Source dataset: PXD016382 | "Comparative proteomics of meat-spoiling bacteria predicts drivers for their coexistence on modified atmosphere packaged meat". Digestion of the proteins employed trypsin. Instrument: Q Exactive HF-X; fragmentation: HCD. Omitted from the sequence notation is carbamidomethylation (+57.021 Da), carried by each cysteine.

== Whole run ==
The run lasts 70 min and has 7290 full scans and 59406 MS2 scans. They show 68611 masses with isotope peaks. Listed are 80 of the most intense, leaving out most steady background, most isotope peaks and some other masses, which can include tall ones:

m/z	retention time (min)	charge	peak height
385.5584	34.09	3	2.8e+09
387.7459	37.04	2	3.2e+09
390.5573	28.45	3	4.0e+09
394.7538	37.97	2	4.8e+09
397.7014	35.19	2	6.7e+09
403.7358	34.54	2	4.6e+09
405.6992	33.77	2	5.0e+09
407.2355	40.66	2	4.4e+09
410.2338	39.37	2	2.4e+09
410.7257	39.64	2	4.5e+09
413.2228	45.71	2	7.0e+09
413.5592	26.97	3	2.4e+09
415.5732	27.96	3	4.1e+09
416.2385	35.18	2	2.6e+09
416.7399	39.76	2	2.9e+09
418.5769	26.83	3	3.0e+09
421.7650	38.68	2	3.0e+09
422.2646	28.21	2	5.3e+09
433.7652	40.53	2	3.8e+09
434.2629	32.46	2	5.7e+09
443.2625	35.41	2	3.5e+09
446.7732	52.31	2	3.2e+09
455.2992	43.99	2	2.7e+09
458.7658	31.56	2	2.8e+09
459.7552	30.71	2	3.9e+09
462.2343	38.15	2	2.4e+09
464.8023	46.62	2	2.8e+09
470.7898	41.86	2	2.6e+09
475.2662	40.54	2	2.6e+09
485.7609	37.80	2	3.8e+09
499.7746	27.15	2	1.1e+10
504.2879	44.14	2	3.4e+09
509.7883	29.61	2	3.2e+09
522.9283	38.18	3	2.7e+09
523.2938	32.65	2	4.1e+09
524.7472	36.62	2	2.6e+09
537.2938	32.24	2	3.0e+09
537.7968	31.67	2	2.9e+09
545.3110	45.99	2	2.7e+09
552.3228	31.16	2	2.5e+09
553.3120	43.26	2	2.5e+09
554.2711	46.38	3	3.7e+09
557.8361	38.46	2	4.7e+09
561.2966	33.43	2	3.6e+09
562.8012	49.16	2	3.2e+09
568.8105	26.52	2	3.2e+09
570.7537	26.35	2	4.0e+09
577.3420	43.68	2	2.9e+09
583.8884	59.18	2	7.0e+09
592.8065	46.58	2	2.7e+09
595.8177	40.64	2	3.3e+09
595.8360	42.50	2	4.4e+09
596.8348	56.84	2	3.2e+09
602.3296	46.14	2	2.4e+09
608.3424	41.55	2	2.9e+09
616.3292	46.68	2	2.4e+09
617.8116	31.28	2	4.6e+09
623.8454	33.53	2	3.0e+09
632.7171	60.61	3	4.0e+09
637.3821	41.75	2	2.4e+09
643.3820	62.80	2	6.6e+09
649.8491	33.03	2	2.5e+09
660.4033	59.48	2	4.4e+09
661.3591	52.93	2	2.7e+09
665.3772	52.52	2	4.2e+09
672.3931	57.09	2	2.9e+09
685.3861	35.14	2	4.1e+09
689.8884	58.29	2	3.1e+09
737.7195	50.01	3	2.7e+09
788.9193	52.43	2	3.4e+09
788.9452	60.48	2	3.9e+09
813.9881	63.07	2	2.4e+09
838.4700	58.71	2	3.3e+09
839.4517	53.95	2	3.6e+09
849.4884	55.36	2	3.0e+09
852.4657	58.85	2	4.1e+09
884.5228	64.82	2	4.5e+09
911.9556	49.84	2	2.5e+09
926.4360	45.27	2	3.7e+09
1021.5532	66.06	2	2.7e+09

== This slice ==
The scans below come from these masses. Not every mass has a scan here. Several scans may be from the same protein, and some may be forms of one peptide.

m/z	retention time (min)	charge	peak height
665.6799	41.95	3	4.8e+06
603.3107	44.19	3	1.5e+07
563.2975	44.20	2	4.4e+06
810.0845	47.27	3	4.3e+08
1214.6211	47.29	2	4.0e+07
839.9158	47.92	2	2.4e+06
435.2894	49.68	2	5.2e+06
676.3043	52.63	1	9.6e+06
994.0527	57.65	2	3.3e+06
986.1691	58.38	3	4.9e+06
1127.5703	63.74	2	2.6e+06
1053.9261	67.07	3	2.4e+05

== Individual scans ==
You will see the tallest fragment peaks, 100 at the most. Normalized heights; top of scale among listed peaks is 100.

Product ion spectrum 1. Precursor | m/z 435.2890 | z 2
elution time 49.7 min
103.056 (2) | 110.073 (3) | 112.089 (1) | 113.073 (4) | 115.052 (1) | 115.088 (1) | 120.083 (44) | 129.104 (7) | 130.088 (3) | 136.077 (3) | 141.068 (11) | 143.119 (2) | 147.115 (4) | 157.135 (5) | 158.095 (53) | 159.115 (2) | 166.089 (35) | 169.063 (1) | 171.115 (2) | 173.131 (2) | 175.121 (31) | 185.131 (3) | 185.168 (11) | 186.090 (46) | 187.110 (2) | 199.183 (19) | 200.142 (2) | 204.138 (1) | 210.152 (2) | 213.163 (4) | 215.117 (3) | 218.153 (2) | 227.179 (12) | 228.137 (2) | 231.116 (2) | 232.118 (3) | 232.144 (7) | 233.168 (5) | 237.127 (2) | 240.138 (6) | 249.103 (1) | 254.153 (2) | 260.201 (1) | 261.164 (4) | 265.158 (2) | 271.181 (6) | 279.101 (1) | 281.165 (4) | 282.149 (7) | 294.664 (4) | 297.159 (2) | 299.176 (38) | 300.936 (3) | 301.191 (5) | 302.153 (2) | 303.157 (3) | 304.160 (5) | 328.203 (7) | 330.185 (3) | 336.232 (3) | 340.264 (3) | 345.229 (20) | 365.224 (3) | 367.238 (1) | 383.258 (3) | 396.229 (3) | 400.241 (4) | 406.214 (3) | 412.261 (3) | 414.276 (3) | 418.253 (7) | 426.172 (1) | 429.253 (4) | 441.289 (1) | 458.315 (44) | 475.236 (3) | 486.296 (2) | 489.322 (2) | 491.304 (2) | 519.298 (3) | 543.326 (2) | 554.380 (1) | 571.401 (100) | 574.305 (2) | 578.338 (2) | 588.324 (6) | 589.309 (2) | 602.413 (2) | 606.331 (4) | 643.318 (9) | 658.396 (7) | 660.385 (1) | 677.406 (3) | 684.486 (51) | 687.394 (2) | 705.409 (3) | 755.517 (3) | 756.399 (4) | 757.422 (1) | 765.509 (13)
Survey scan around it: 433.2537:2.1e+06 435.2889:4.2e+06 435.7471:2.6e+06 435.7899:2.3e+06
Peak assignments: y1 +R at 175.121, y2 +G at 232.144, y3 +L at 345.229, y4 +I at 458.315, y5 +L at 571.401, y6 +I at 684.486, y7 +A at 755.517, b2 +NA at 186.090, b3 +I at 299.176, b4 +L at 412.261, y2-NH3 at 215.117, y3-NH3 at 328.203, y4-NH3 at 441.289, b2-NH3 at 169.063, b3-H2O at 281.165, b3-NH3 at 282.149, a2 at 158.095, a3 at 271.181, internal LG-CO at 143.119, internal AI-CO at 157.135, internal LG at 171.115, internal AI at 185.131, internal IL-CO at 199.183, internal IL at 227.179, internal ILI at 340.264, imm(R-NH3) at 112.089
Assignment: NAILILGR
Estimated confidence: 0.99

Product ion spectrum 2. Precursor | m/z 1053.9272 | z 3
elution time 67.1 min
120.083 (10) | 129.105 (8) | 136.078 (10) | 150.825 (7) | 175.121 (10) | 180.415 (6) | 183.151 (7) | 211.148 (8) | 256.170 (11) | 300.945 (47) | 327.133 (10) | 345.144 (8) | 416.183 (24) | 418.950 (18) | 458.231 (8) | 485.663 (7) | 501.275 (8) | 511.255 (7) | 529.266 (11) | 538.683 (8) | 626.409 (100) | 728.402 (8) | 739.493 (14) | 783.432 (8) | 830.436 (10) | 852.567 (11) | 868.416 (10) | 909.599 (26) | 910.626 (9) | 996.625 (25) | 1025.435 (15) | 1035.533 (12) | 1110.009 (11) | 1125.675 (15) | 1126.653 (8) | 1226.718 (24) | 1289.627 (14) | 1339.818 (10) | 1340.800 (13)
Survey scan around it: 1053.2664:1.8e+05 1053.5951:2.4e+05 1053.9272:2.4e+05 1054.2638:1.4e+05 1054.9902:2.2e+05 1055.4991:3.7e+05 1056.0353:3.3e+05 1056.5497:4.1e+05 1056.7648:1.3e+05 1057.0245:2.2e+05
Peak assignments: y1 +R at 175.121, y6 at 626.409, y7 +L at 739.493, y8 +L at 852.567, y9 +G at 909.599, y10 +S at 996.625, y11 +E at 1125.675, y12 +T at 1226.718, y13 +L at 1339.818, b8 at 830.436, internal LP-CO at 183.151, internal LP at 211.148, imm(F) at 120.083
Assignment: FATEGKPVLGVCNGFQILTESGLLPGALIR as its M+2 isotope
Estimated confidence: 0.80
Competing matches: FATEGKPVLGVCN[+0.9840]GFQILTESGLLPGALIR as its M+1 isotope [0.10]

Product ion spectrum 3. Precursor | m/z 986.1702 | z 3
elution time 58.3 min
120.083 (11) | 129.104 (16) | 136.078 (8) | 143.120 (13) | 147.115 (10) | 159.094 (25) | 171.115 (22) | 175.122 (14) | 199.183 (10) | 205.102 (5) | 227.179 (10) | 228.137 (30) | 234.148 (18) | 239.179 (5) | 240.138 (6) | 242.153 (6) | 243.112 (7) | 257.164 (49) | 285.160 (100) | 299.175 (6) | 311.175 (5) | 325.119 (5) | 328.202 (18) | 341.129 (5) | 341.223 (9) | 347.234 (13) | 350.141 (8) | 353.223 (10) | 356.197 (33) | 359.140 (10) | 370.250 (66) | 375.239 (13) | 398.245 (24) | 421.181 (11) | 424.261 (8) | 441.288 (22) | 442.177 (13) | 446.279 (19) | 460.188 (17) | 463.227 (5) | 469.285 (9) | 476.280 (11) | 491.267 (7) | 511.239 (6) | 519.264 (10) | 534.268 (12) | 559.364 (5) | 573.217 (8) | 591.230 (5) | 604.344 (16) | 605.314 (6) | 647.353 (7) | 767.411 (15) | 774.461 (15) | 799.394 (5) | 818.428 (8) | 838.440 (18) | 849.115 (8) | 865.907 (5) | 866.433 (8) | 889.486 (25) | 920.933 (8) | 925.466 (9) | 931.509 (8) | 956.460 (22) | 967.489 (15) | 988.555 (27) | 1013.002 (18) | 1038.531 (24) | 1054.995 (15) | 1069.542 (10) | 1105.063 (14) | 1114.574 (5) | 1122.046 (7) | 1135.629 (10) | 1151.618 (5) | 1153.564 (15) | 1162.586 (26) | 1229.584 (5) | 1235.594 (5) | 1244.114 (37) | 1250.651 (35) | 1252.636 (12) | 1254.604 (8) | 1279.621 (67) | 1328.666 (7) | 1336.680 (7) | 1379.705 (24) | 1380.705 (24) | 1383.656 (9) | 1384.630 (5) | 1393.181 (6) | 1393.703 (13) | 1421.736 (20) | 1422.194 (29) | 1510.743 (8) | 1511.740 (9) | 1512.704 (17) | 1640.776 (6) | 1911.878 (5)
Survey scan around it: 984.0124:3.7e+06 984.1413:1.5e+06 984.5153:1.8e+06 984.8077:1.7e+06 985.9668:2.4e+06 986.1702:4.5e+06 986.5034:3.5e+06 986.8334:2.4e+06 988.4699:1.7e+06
Peak assignments: y1 +K at 147.115, y2 +S at 234.148, y3 +I at 347.234, y4 +E at 476.280, y5 +Q at 604.344, y6 +Y at 767.411, y7 +A at 838.440, y8 +E at 967.489, y9 +A at 1038.531, y11 +TD at 1254.604, y12 +E at 1383.656, y13 +E at 1512.704, y14 +K at 1640.776, y16(2+) +AE at 920.933, y17(2+) +A at 956.460, y18(2+) +I at 1013.002, y19(2+) +L at 1069.542, y20(2+) +A at 1105.063, y21(2+) +D at 1162.586, y22(2+) +Y at 1244.114, y23(2+) +A at 1279.621, y26(2+) +GGI at 1393.181, b2 +IG at 171.115, b3 +G at 228.137, b4 +G at 285.160, b5 +I at 398.245, b6 +A at 469.285, b10 at 931.509, y1-H2O at 129.104, y21-H2O(2+) at 1153.564, y22-NH3(2+) at 1235.594, a2 at 143.120, a4 at 257.164, a5 at 370.250, a6 at 441.288, internal GIA at 242.153, internal GGIA at 299.175, internal AYD at 350.141, internal YQE at 421.181, internal IAYD at 463.227, imm(Y) at 136.078
Assignment: IGGGIAYDALIAAEKEETDAEAYQEISK as its M+1 isotope
Estimated confidence: 0.99

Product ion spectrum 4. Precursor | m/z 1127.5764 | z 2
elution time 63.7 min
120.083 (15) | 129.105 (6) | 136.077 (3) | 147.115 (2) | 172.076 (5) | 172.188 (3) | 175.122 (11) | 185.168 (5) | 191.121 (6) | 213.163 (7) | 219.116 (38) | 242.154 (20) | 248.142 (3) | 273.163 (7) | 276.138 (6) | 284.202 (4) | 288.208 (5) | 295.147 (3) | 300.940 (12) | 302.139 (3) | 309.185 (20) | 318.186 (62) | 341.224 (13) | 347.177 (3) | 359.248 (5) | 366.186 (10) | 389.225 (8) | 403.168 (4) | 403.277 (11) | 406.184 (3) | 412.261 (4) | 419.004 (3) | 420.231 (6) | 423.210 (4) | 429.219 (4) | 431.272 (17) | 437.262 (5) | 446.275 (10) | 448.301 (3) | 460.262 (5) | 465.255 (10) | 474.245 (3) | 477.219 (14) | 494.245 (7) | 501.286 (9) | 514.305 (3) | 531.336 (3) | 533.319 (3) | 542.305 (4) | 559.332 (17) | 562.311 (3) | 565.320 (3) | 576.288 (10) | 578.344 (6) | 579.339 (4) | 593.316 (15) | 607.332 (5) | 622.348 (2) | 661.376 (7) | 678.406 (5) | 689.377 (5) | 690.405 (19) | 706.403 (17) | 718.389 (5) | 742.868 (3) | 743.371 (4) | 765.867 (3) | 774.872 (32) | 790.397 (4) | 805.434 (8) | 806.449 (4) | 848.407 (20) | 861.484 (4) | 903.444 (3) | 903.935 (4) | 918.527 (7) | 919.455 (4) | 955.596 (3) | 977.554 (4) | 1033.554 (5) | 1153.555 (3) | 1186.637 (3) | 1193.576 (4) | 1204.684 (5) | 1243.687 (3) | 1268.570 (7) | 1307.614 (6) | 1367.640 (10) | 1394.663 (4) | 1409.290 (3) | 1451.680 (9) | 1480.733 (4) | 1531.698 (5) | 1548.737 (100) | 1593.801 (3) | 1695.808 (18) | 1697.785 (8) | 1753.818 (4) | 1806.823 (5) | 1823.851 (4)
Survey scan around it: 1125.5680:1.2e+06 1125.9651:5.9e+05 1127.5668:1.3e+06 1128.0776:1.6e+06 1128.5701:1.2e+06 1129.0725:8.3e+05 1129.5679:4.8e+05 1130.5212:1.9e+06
Peak assignments: y1 +R at 175.122, y2 +I at 288.208, y3 +A at 359.248, y4 +S at 446.275, y6 +ML at 690.405, y7 +D at 805.434, y8 +I at 918.527, y9 +D at 1033.554, y10 +C at 1193.576, y12 +SN at 1394.663, y13 +G at 1451.680, y14 +P at 1548.737, y14(2+) at 774.872, y15 +F at 1695.808, y15(2+) at 848.407, b2 +FA at 219.116, b3 +V at 318.186, b4 +I at 431.272, b5 +Q at 559.332, b6 +F at 706.403, y14-NH3 at 1531.698, y14-H2O(2+) at 765.867, b5-NH3 at 542.305, b6-NH3 at 689.377, a2 at 191.121, a4 at 403.277, a5 at 531.336, a6 at 678.406, internal VI-CO at 185.168, internal VI at 213.163, internal IQ at 242.154, internal QF-CO at 248.142, internal QF at 276.138, internal AVI at 284.202, internal VIQ at 341.224, internal IQF at 389.225, internal AVIQ at 412.261, imm(F) at 120.083
Assignment: FAVIQFPGSNCDIDMLSAIR
Estimated confidence: 0.90

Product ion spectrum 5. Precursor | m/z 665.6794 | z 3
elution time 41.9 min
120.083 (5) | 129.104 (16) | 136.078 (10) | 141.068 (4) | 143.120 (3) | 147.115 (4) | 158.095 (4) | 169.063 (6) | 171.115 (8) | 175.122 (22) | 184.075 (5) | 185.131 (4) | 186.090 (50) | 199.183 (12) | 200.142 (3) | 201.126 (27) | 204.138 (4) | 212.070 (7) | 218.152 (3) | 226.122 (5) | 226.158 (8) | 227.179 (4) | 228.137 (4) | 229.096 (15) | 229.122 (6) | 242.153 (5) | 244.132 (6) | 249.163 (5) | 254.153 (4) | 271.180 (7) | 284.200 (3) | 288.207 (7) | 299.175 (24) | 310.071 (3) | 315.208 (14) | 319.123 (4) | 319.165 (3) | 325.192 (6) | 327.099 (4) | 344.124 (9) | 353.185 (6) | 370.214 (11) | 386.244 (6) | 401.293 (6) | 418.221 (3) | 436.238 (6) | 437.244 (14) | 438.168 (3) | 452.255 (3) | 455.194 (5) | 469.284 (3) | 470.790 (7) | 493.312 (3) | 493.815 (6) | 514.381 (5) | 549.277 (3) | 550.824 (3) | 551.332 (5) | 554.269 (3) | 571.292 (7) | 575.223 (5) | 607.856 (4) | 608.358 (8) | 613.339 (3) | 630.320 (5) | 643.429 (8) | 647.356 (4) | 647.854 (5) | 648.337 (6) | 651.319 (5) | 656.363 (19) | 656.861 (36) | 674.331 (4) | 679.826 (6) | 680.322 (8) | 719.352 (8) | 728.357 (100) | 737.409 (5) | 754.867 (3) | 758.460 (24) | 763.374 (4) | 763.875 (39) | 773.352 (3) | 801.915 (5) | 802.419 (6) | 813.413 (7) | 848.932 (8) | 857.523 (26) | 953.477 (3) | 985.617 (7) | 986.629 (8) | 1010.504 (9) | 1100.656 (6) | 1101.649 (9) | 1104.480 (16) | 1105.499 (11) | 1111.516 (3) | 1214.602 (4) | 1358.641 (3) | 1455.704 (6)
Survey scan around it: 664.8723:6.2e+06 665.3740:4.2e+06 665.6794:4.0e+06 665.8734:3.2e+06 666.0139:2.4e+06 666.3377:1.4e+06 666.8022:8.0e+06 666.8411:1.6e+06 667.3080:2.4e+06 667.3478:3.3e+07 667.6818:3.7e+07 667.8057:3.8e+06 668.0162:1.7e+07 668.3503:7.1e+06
Peak assignments: y1 +R at 175.122, y6 at 737.409, y8 +SE at 953.477, y9 +G at 1010.504, y11 +GF at 1214.602, y12(2+) +S at 651.319, y13(2+) +G at 679.826, y14 +P at 1455.704, y14(2+) at 728.357, y15(2+) +A at 763.875, y16(2+) +V at 813.413, y17(2+) +A at 848.932, b2 +AN at 186.090, b3 +I at 299.175, b4 +A at 370.214, b5 +V at 469.284, y14-H2O(2+) at 719.352, y15-H2O(2+) at 754.867, b2-NH3 at 169.063, b4-NH3 at 353.185, b5-NH3 at 452.255, a2 at 158.095, a3 at 271.180, internal AV-CO at 143.120, internal AV at 171.115, internal IA at 185.131, internal NI-CO at 200.142, internal APG at 226.122, internal NI at 228.137, internal AVA at 242.153, internal KD at 244.132, internal IAV at 284.200, internal VAPG at 325.192, imm(F) at 120.083, imm(Y) at 136.078, y13(2+) 13C at 680.322
Assignment: ANIAVAPGSGFGSEGKDYVR
Estimated confidence: 0.99
Further peaks fit a co-eluting peptide: NNDKVDEIILR [z=2] - b2 at 229.096, y2 at 288.207, b3 at 344.124, y3 at 401.293, y4 at 514.381, b5 at 571.292, y7 at 857.523, y8 at 985.617

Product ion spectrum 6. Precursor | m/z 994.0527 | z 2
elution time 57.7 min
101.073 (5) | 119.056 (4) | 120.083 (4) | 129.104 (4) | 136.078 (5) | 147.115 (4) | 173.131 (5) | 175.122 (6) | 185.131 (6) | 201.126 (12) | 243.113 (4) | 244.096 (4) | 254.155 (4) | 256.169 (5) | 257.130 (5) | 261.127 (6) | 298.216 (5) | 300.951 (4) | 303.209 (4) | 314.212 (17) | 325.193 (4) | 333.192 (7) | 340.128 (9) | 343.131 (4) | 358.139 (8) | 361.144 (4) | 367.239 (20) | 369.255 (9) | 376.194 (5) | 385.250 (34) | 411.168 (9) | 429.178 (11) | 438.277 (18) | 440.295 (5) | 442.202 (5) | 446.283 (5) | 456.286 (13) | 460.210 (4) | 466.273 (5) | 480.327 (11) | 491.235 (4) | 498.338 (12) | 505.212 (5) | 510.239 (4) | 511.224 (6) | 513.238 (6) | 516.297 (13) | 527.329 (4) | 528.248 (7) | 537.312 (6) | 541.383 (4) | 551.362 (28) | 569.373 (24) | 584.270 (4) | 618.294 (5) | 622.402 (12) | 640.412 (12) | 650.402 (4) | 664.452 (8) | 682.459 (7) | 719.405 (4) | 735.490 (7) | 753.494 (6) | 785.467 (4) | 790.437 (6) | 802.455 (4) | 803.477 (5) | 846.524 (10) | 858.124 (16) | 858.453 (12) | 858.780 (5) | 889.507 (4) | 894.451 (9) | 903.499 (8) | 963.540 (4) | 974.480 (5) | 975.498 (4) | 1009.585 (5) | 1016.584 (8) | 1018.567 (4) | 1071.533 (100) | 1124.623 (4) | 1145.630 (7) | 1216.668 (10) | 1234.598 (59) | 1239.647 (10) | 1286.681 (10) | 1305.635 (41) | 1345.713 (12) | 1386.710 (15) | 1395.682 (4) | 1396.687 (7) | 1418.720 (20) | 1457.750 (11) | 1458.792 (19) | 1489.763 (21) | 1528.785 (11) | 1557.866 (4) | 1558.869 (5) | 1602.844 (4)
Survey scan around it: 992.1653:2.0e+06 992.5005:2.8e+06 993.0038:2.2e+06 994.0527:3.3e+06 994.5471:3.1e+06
Peak assignments: y1 +R at 175.122, y4 +NNL at 516.297, y8 at 974.480, y9 +P at 1071.533, y10 +Y at 1234.598, y11 +A at 1305.635, y12 +L at 1418.720, y13 +A at 1489.763, y14 +I at 1602.844, b2 +SI at 201.126, b3 +I at 314.212, b4 +A at 385.250, b5 +I at 498.338, b6 +A at 569.373, b7 +L at 682.459, b8 +A at 753.494, b4-H2O at 367.239, b5-H2O at 480.327, b6-H2O at 551.362, b7-H2O at 664.452, b8-H2O at 735.490, a2 at 173.131, internal IA at 185.131, internal NQ at 243.113, internal AIA at 256.169, internal YP at 261.127, internal IIA at 298.216, internal IAIA at 369.255, imm(Q) at 101.073, imm(Y) at 136.078
Assignment: SIIAIALAYPNQTDNNLR
Estimated confidence: 0.99
Further peaks fit a co-eluting peptide: ENNAVIEAELTNEIIASR [z=2] - b2 at 244.096, y3 at 333.192, b3 at 358.139, b4 at 429.178, b5 at 528.248, y7 at 802.455, y8 at 903.499, y9 at 1016.584, y10 at 1145.630, y11 at 1216.668, y12 at 1345.713, y13 at 1458.792, y14 at 1557.866

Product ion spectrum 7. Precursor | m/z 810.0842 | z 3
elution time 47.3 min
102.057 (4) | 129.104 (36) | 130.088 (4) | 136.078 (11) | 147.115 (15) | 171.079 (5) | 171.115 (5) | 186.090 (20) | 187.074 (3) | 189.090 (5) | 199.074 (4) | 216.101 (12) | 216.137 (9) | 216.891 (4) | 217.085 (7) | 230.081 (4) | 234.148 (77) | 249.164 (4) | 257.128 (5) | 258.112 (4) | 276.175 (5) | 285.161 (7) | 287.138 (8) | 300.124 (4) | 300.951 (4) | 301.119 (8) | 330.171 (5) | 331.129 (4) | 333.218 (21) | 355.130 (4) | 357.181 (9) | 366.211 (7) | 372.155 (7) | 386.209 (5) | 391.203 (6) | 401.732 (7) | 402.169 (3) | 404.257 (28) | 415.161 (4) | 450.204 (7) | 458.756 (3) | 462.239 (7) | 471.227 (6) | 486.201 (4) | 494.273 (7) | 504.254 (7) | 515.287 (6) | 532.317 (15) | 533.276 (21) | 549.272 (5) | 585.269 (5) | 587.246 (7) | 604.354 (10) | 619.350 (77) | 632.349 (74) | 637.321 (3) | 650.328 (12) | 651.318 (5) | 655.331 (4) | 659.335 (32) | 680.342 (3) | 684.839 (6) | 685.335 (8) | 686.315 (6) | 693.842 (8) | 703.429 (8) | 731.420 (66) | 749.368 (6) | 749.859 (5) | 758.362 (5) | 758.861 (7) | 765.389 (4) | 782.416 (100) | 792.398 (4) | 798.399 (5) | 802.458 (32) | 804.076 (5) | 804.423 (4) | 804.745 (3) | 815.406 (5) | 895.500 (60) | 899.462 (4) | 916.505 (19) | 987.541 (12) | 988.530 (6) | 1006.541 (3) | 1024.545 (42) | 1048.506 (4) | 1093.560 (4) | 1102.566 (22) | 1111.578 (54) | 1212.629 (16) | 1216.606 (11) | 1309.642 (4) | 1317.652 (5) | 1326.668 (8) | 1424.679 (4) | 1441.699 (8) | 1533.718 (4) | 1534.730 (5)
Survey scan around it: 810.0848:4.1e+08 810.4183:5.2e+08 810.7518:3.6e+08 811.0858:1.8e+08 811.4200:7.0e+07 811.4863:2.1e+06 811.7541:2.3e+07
Peak assignments: y1 +K at 147.115, y2 +S at 234.148, y3 +V at 333.218, y4 +A at 404.257, y5 +Q at 532.317, y6 +S at 619.350, y7 +Y at 782.416, y8 +L at 895.500, y9 +E at 1024.545, y10 +S at 1111.578, y11 +T at 1212.629, y12 +N at 1326.668, y13 +D at 1441.699, b2 +KF at 276.175, b3 +D at 391.203, b4 +A at 462.239, b5 +A at 533.276, b6 +V at 632.349, b7 +V at 731.420, b7(2+) at 366.211, b8 +A at 802.458, b8(2+) at 401.732, b9 +N at 916.505, b9(2+) at 458.756, b10 +A at 987.541, b10(2+) at 494.273, b11 +D at 1102.566, b12 +N at 1216.606, b13 +T at 1317.652, b13(2+) at 659.335, b20(2+) at 1048.506, y1-H2O at 129.104, y1-NH3 at 130.088, y2-H2O at 216.137, y5-NH3 at 515.287, y7-NH3 at 765.389, y9-H2O at 1006.541, y10-H2O at 1093.560, y12-NH3 at 1309.642, y12-NH3(2+) at 655.331, y13-NH3 at 1424.679, b13-H2O(2+) at 650.328, b14-H2O(2+) at 693.842, b15-H2O(2+) at 758.362, b15-NH3(2+) at 758.861, b16-NH3(2+) at 815.406, a6 at 604.354, a7 at 703.429, parent-H2O(3+) at 804.076, internal TS-H2O at 171.079, internal AV at 171.115, internal AN at 186.090, internal DA at 187.074, internal TS at 189.090, internal SE-H2O at 199.074, internal NT at 216.101, internal SE at 217.085, internal DN at 230.081, internal ANA at 257.128, internal DAA at 258.112, internal VAN at 285.161, internal SQA at 287.138, internal NAD at 301.119, internal SEL at 330.171, internal DNT at 331.129, internal DAAV at 357.181, internal ANAD at 372.155, internal SQAV at 386.209, internal ADNT at 402.169, internal NADN at 415.161, internal YSQA at 450.204, imm(E) at 102.057, imm(Y) at 136.078
Assignment: KFDAAVVANADNTSELYSQAVSK
Estimated confidence: 0.99

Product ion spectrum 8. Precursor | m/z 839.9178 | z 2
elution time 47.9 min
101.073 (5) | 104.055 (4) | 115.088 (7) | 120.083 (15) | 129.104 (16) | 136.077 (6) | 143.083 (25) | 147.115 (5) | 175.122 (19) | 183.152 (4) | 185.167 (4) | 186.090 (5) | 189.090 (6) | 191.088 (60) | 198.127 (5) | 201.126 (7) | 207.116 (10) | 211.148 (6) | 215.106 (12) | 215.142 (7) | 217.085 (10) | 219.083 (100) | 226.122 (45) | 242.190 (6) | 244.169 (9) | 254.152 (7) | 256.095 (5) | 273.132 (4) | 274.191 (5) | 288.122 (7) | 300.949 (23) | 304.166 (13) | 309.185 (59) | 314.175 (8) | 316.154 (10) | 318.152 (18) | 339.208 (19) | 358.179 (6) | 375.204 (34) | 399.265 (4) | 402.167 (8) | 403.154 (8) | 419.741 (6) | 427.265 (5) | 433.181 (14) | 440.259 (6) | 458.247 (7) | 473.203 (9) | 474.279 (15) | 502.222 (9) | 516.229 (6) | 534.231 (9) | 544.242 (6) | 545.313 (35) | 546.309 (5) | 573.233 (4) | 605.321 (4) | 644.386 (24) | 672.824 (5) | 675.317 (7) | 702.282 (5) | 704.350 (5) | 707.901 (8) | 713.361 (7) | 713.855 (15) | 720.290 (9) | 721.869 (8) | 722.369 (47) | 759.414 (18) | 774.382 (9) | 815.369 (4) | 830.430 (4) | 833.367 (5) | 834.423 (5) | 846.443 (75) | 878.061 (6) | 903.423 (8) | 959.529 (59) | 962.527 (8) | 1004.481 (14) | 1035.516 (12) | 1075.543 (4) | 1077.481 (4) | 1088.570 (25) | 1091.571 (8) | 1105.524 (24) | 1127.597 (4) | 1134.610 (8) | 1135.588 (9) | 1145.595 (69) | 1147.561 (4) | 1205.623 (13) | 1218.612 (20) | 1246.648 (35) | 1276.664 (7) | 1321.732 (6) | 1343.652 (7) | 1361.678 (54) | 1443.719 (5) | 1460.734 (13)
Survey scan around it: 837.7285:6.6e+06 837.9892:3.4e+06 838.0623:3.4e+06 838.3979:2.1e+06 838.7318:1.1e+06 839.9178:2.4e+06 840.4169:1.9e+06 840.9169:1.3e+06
Peak assignments: y1 +R at 175.122, y2 +E at 304.166, y3 +A at 375.204, y4 +V at 474.279, y5 +A at 545.313, y6 +V at 644.386, y7 +D at 759.414, y8 +S at 846.443, y9 +L at 959.529, y10 +E at 1088.570, y11 +G at 1145.595, y12 +T at 1246.648, y13 +D at 1361.678, y14 +V at 1460.734, b2 +SM at 219.083, b3 +V at 318.152, b4 +D at 433.181, b5 +T at 534.231, b7 +GE at 720.290, y3-NH3 at 358.179, y13-H2O at 1343.652, y13-NH3(2+) at 672.824, y14-NH3 at 1443.719, y14-H2O(2+) at 721.869, y14-NH3(2+) at 722.369, b7-H2O at 702.282, b8-H2O at 815.369, a2 at 191.088, internal DT-CO at 189.090, internal LS at 201.126, internal VD at 215.106, internal DT at 217.085, internal TGE at 288.122, internal VDT at 316.154, internal DTGE at 403.154, imm(M) at 104.055
Assignment: SMVDTGELSDVAVAER
Estimated confidence: 0.99

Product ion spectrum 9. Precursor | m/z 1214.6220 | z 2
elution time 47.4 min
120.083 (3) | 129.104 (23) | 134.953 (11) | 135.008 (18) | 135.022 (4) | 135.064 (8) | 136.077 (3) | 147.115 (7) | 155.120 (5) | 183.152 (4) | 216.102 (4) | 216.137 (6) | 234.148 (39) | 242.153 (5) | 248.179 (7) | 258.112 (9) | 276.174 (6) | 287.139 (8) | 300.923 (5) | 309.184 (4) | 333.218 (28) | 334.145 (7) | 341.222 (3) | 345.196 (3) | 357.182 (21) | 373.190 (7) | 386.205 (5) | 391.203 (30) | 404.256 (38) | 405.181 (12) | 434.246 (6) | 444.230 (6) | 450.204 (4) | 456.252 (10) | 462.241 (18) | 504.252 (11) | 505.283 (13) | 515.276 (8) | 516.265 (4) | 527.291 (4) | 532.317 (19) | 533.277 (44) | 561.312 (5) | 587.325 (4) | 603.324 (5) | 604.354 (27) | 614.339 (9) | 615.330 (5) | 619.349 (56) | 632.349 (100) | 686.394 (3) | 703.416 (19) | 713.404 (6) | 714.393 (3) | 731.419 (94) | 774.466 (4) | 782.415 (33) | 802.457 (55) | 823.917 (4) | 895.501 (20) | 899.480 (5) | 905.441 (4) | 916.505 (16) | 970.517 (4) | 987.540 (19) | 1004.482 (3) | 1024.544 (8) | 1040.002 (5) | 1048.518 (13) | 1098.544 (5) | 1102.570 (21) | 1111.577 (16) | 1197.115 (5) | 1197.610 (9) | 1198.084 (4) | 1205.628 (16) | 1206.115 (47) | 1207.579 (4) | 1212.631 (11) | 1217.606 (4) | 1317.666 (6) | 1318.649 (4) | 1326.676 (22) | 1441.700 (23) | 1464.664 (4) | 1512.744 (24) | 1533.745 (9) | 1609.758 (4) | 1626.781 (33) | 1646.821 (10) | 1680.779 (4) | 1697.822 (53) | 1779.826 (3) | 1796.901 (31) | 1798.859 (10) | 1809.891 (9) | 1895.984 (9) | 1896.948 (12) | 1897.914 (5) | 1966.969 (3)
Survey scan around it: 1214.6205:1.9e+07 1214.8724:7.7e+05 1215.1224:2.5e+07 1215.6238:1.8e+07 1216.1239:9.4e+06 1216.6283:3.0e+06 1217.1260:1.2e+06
The same neutral mass as scan 7, at another charge and at about the same time. Recurring here: scan 7's y6, y7, y8, y9, y10, y11, y12 and y13.
Peak assignments: y1 +K at 147.115, y2 +S at 234.148, y3 +V at 333.218, y4 +A at 404.256, y5 +Q at 532.317, y6 +S at 619.349, y7 +Y at 782.415, y8 +L at 895.501, y9 +E at 1024.544, y10 +S at 1111.577, y11 +T at 1212.631, y12 +N at 1326.676, y13 +D at 1441.700, y14 +A at 1512.744, y15 +N at 1626.781, y16 +A at 1697.822, y17 +V at 1796.901, b2 +KF at 276.174, b3 +D at 391.203, b4 +A at 462.241, b5 +A at 533.277, b6 +V at 632.349, b7 +V at 731.419, b8 +A at 802.457, b9 +N at 916.505, b10 +A at 987.540, b11 +D at 1102.570, b13 +NT at 1317.666, b15 +SE at 1533.745, b16 +L at 1646.821, b16(2+) at 823.917, b17 +Y at 1809.891, b17(2+) at 905.441, b20(2+) +SQA at 1048.518, y1-H2O at 129.104, y2-H2O at 216.137, y15-NH3 at 1609.758, b3-H2O at 373.190, b4-H2O at 444.230, b6-H2O at 614.339, b7-H2O at 713.404, b7-NH3 at 714.393, b9-NH3 at 899.480, b10-NH3 at 970.517, b19-NH3(2+) at 1004.482, b20-NH3(2+) at 1040.002, a2 at 248.179, a4 at 434.246, a5 at 505.283, a6 at 604.354, a8 at 774.466, parent-NH3(2+) at 1206.115, internal NT at 216.102, internal AAV at 242.153, internal DAA at 258.112, internal SQA at 287.139, internal FDA at 334.145, internal AAVV at 341.222, internal DAAV at 357.182, internal FDAA at 405.181, internal YSQA at 450.204, imm(F) at 120.083, imm(Y) at 136.077
Assignment: KFDAAVVANADNTSELYSQAVSK
Estimated confidence: 0.99

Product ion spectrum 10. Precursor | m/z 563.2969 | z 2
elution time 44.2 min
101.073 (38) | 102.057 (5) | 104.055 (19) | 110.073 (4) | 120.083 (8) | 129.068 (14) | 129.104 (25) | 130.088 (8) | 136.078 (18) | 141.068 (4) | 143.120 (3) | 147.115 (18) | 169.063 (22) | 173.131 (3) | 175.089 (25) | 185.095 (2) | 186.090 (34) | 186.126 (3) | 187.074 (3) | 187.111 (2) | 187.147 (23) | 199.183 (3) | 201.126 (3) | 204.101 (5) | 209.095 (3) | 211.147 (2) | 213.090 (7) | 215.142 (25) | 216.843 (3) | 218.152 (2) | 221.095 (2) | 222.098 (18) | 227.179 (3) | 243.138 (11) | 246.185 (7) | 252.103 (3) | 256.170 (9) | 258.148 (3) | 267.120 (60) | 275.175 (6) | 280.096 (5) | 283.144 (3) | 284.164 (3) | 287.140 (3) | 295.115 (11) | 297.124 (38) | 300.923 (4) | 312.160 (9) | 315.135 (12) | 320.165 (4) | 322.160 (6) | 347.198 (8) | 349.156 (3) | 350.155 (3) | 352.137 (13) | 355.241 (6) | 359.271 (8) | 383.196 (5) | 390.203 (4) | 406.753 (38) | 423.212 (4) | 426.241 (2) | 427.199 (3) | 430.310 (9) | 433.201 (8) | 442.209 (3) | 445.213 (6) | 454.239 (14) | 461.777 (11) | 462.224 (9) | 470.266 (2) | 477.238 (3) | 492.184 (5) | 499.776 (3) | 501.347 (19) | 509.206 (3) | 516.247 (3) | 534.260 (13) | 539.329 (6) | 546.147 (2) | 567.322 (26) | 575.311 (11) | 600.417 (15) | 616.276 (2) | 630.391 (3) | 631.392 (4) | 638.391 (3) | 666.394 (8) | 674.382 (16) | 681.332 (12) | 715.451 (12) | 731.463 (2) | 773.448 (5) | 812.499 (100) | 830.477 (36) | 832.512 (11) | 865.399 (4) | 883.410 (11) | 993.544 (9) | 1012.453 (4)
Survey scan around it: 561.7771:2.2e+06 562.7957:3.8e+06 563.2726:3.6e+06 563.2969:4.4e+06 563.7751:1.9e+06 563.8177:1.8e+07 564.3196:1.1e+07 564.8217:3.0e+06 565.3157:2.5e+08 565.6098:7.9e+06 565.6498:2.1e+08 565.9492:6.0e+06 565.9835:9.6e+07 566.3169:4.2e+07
Peak assignments: y1 +K at 147.115, y3 +AE at 347.198, y4 +D at 462.224, y5 +I at 575.311, y6 +V at 674.382, y7 +V at 773.448, y8 +G at 830.477, y9 +Y at 993.544, b2 +MY at 295.115, b3 +G at 352.137, y1-H2O at 129.104, y1-NH3 at 130.088, y2-H2O at 258.148, b4-H2O at 433.201, a2 at 267.120, internal GVV at 256.170, internal YGV at 320.165, imm(E) at 102.057, imm(M) at 104.055, imm(Y) at 136.078
Assignment: MYGVVIDAEK as its M+1 isotope
Estimated confidence: 0.99

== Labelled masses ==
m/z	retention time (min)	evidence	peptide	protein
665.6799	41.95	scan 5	ANIAVAPGSGFGSEGKDYVR	mtnE
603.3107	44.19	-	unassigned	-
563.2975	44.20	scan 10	MYGVVIDAEK as its M+1 isotope	mtnE
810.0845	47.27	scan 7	KFDAAVVANADNTSELYSQAVSK	rpsT
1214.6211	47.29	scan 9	KFDAAVVANADNTSELYSQAVSK	rpsT
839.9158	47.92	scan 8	SMVDTGELSDVAVAER	queG
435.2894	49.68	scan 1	NAILILGR	queG
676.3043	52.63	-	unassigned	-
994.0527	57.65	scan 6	SIIAIALAYPNQTDNNLR	queG
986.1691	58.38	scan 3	IGGGIAYDALIAAEKEETDAEAYQEISK as its M+1 isotope	queG
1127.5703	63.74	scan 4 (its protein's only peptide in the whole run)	FAVIQFPGSNCDIDMLSAIR	purQ (rests on one peptide)
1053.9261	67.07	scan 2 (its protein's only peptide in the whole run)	FATEGKPVLGVCNGFQILTESGLLPGALIR as its M+2 isotope (uncertain)	purQ (rests on one peptide)

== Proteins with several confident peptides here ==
- Scans 1, 3, 6 and 8: 4 peptides of Epoxyqueuosine reductase (queG, A0A1D2KBD5). These scans cover residues 69-86, 131-146, 303-310 and 343-370 of its 382 residues.
- Scans 2 and 4: 2 peptides of Phosphoribosylformylglycinamidine synthase subunit PurQ (purQ, A0A1D2K011). These scans cover residues 3-22 and 75-104 of its 226 residues.
- Scans 5 and 10: 2 peptides of Aspartate aminotransferase (mtnE, A0A1D2LZ78). These scans cover residues 87-96 and 348-367 of its 390 residues.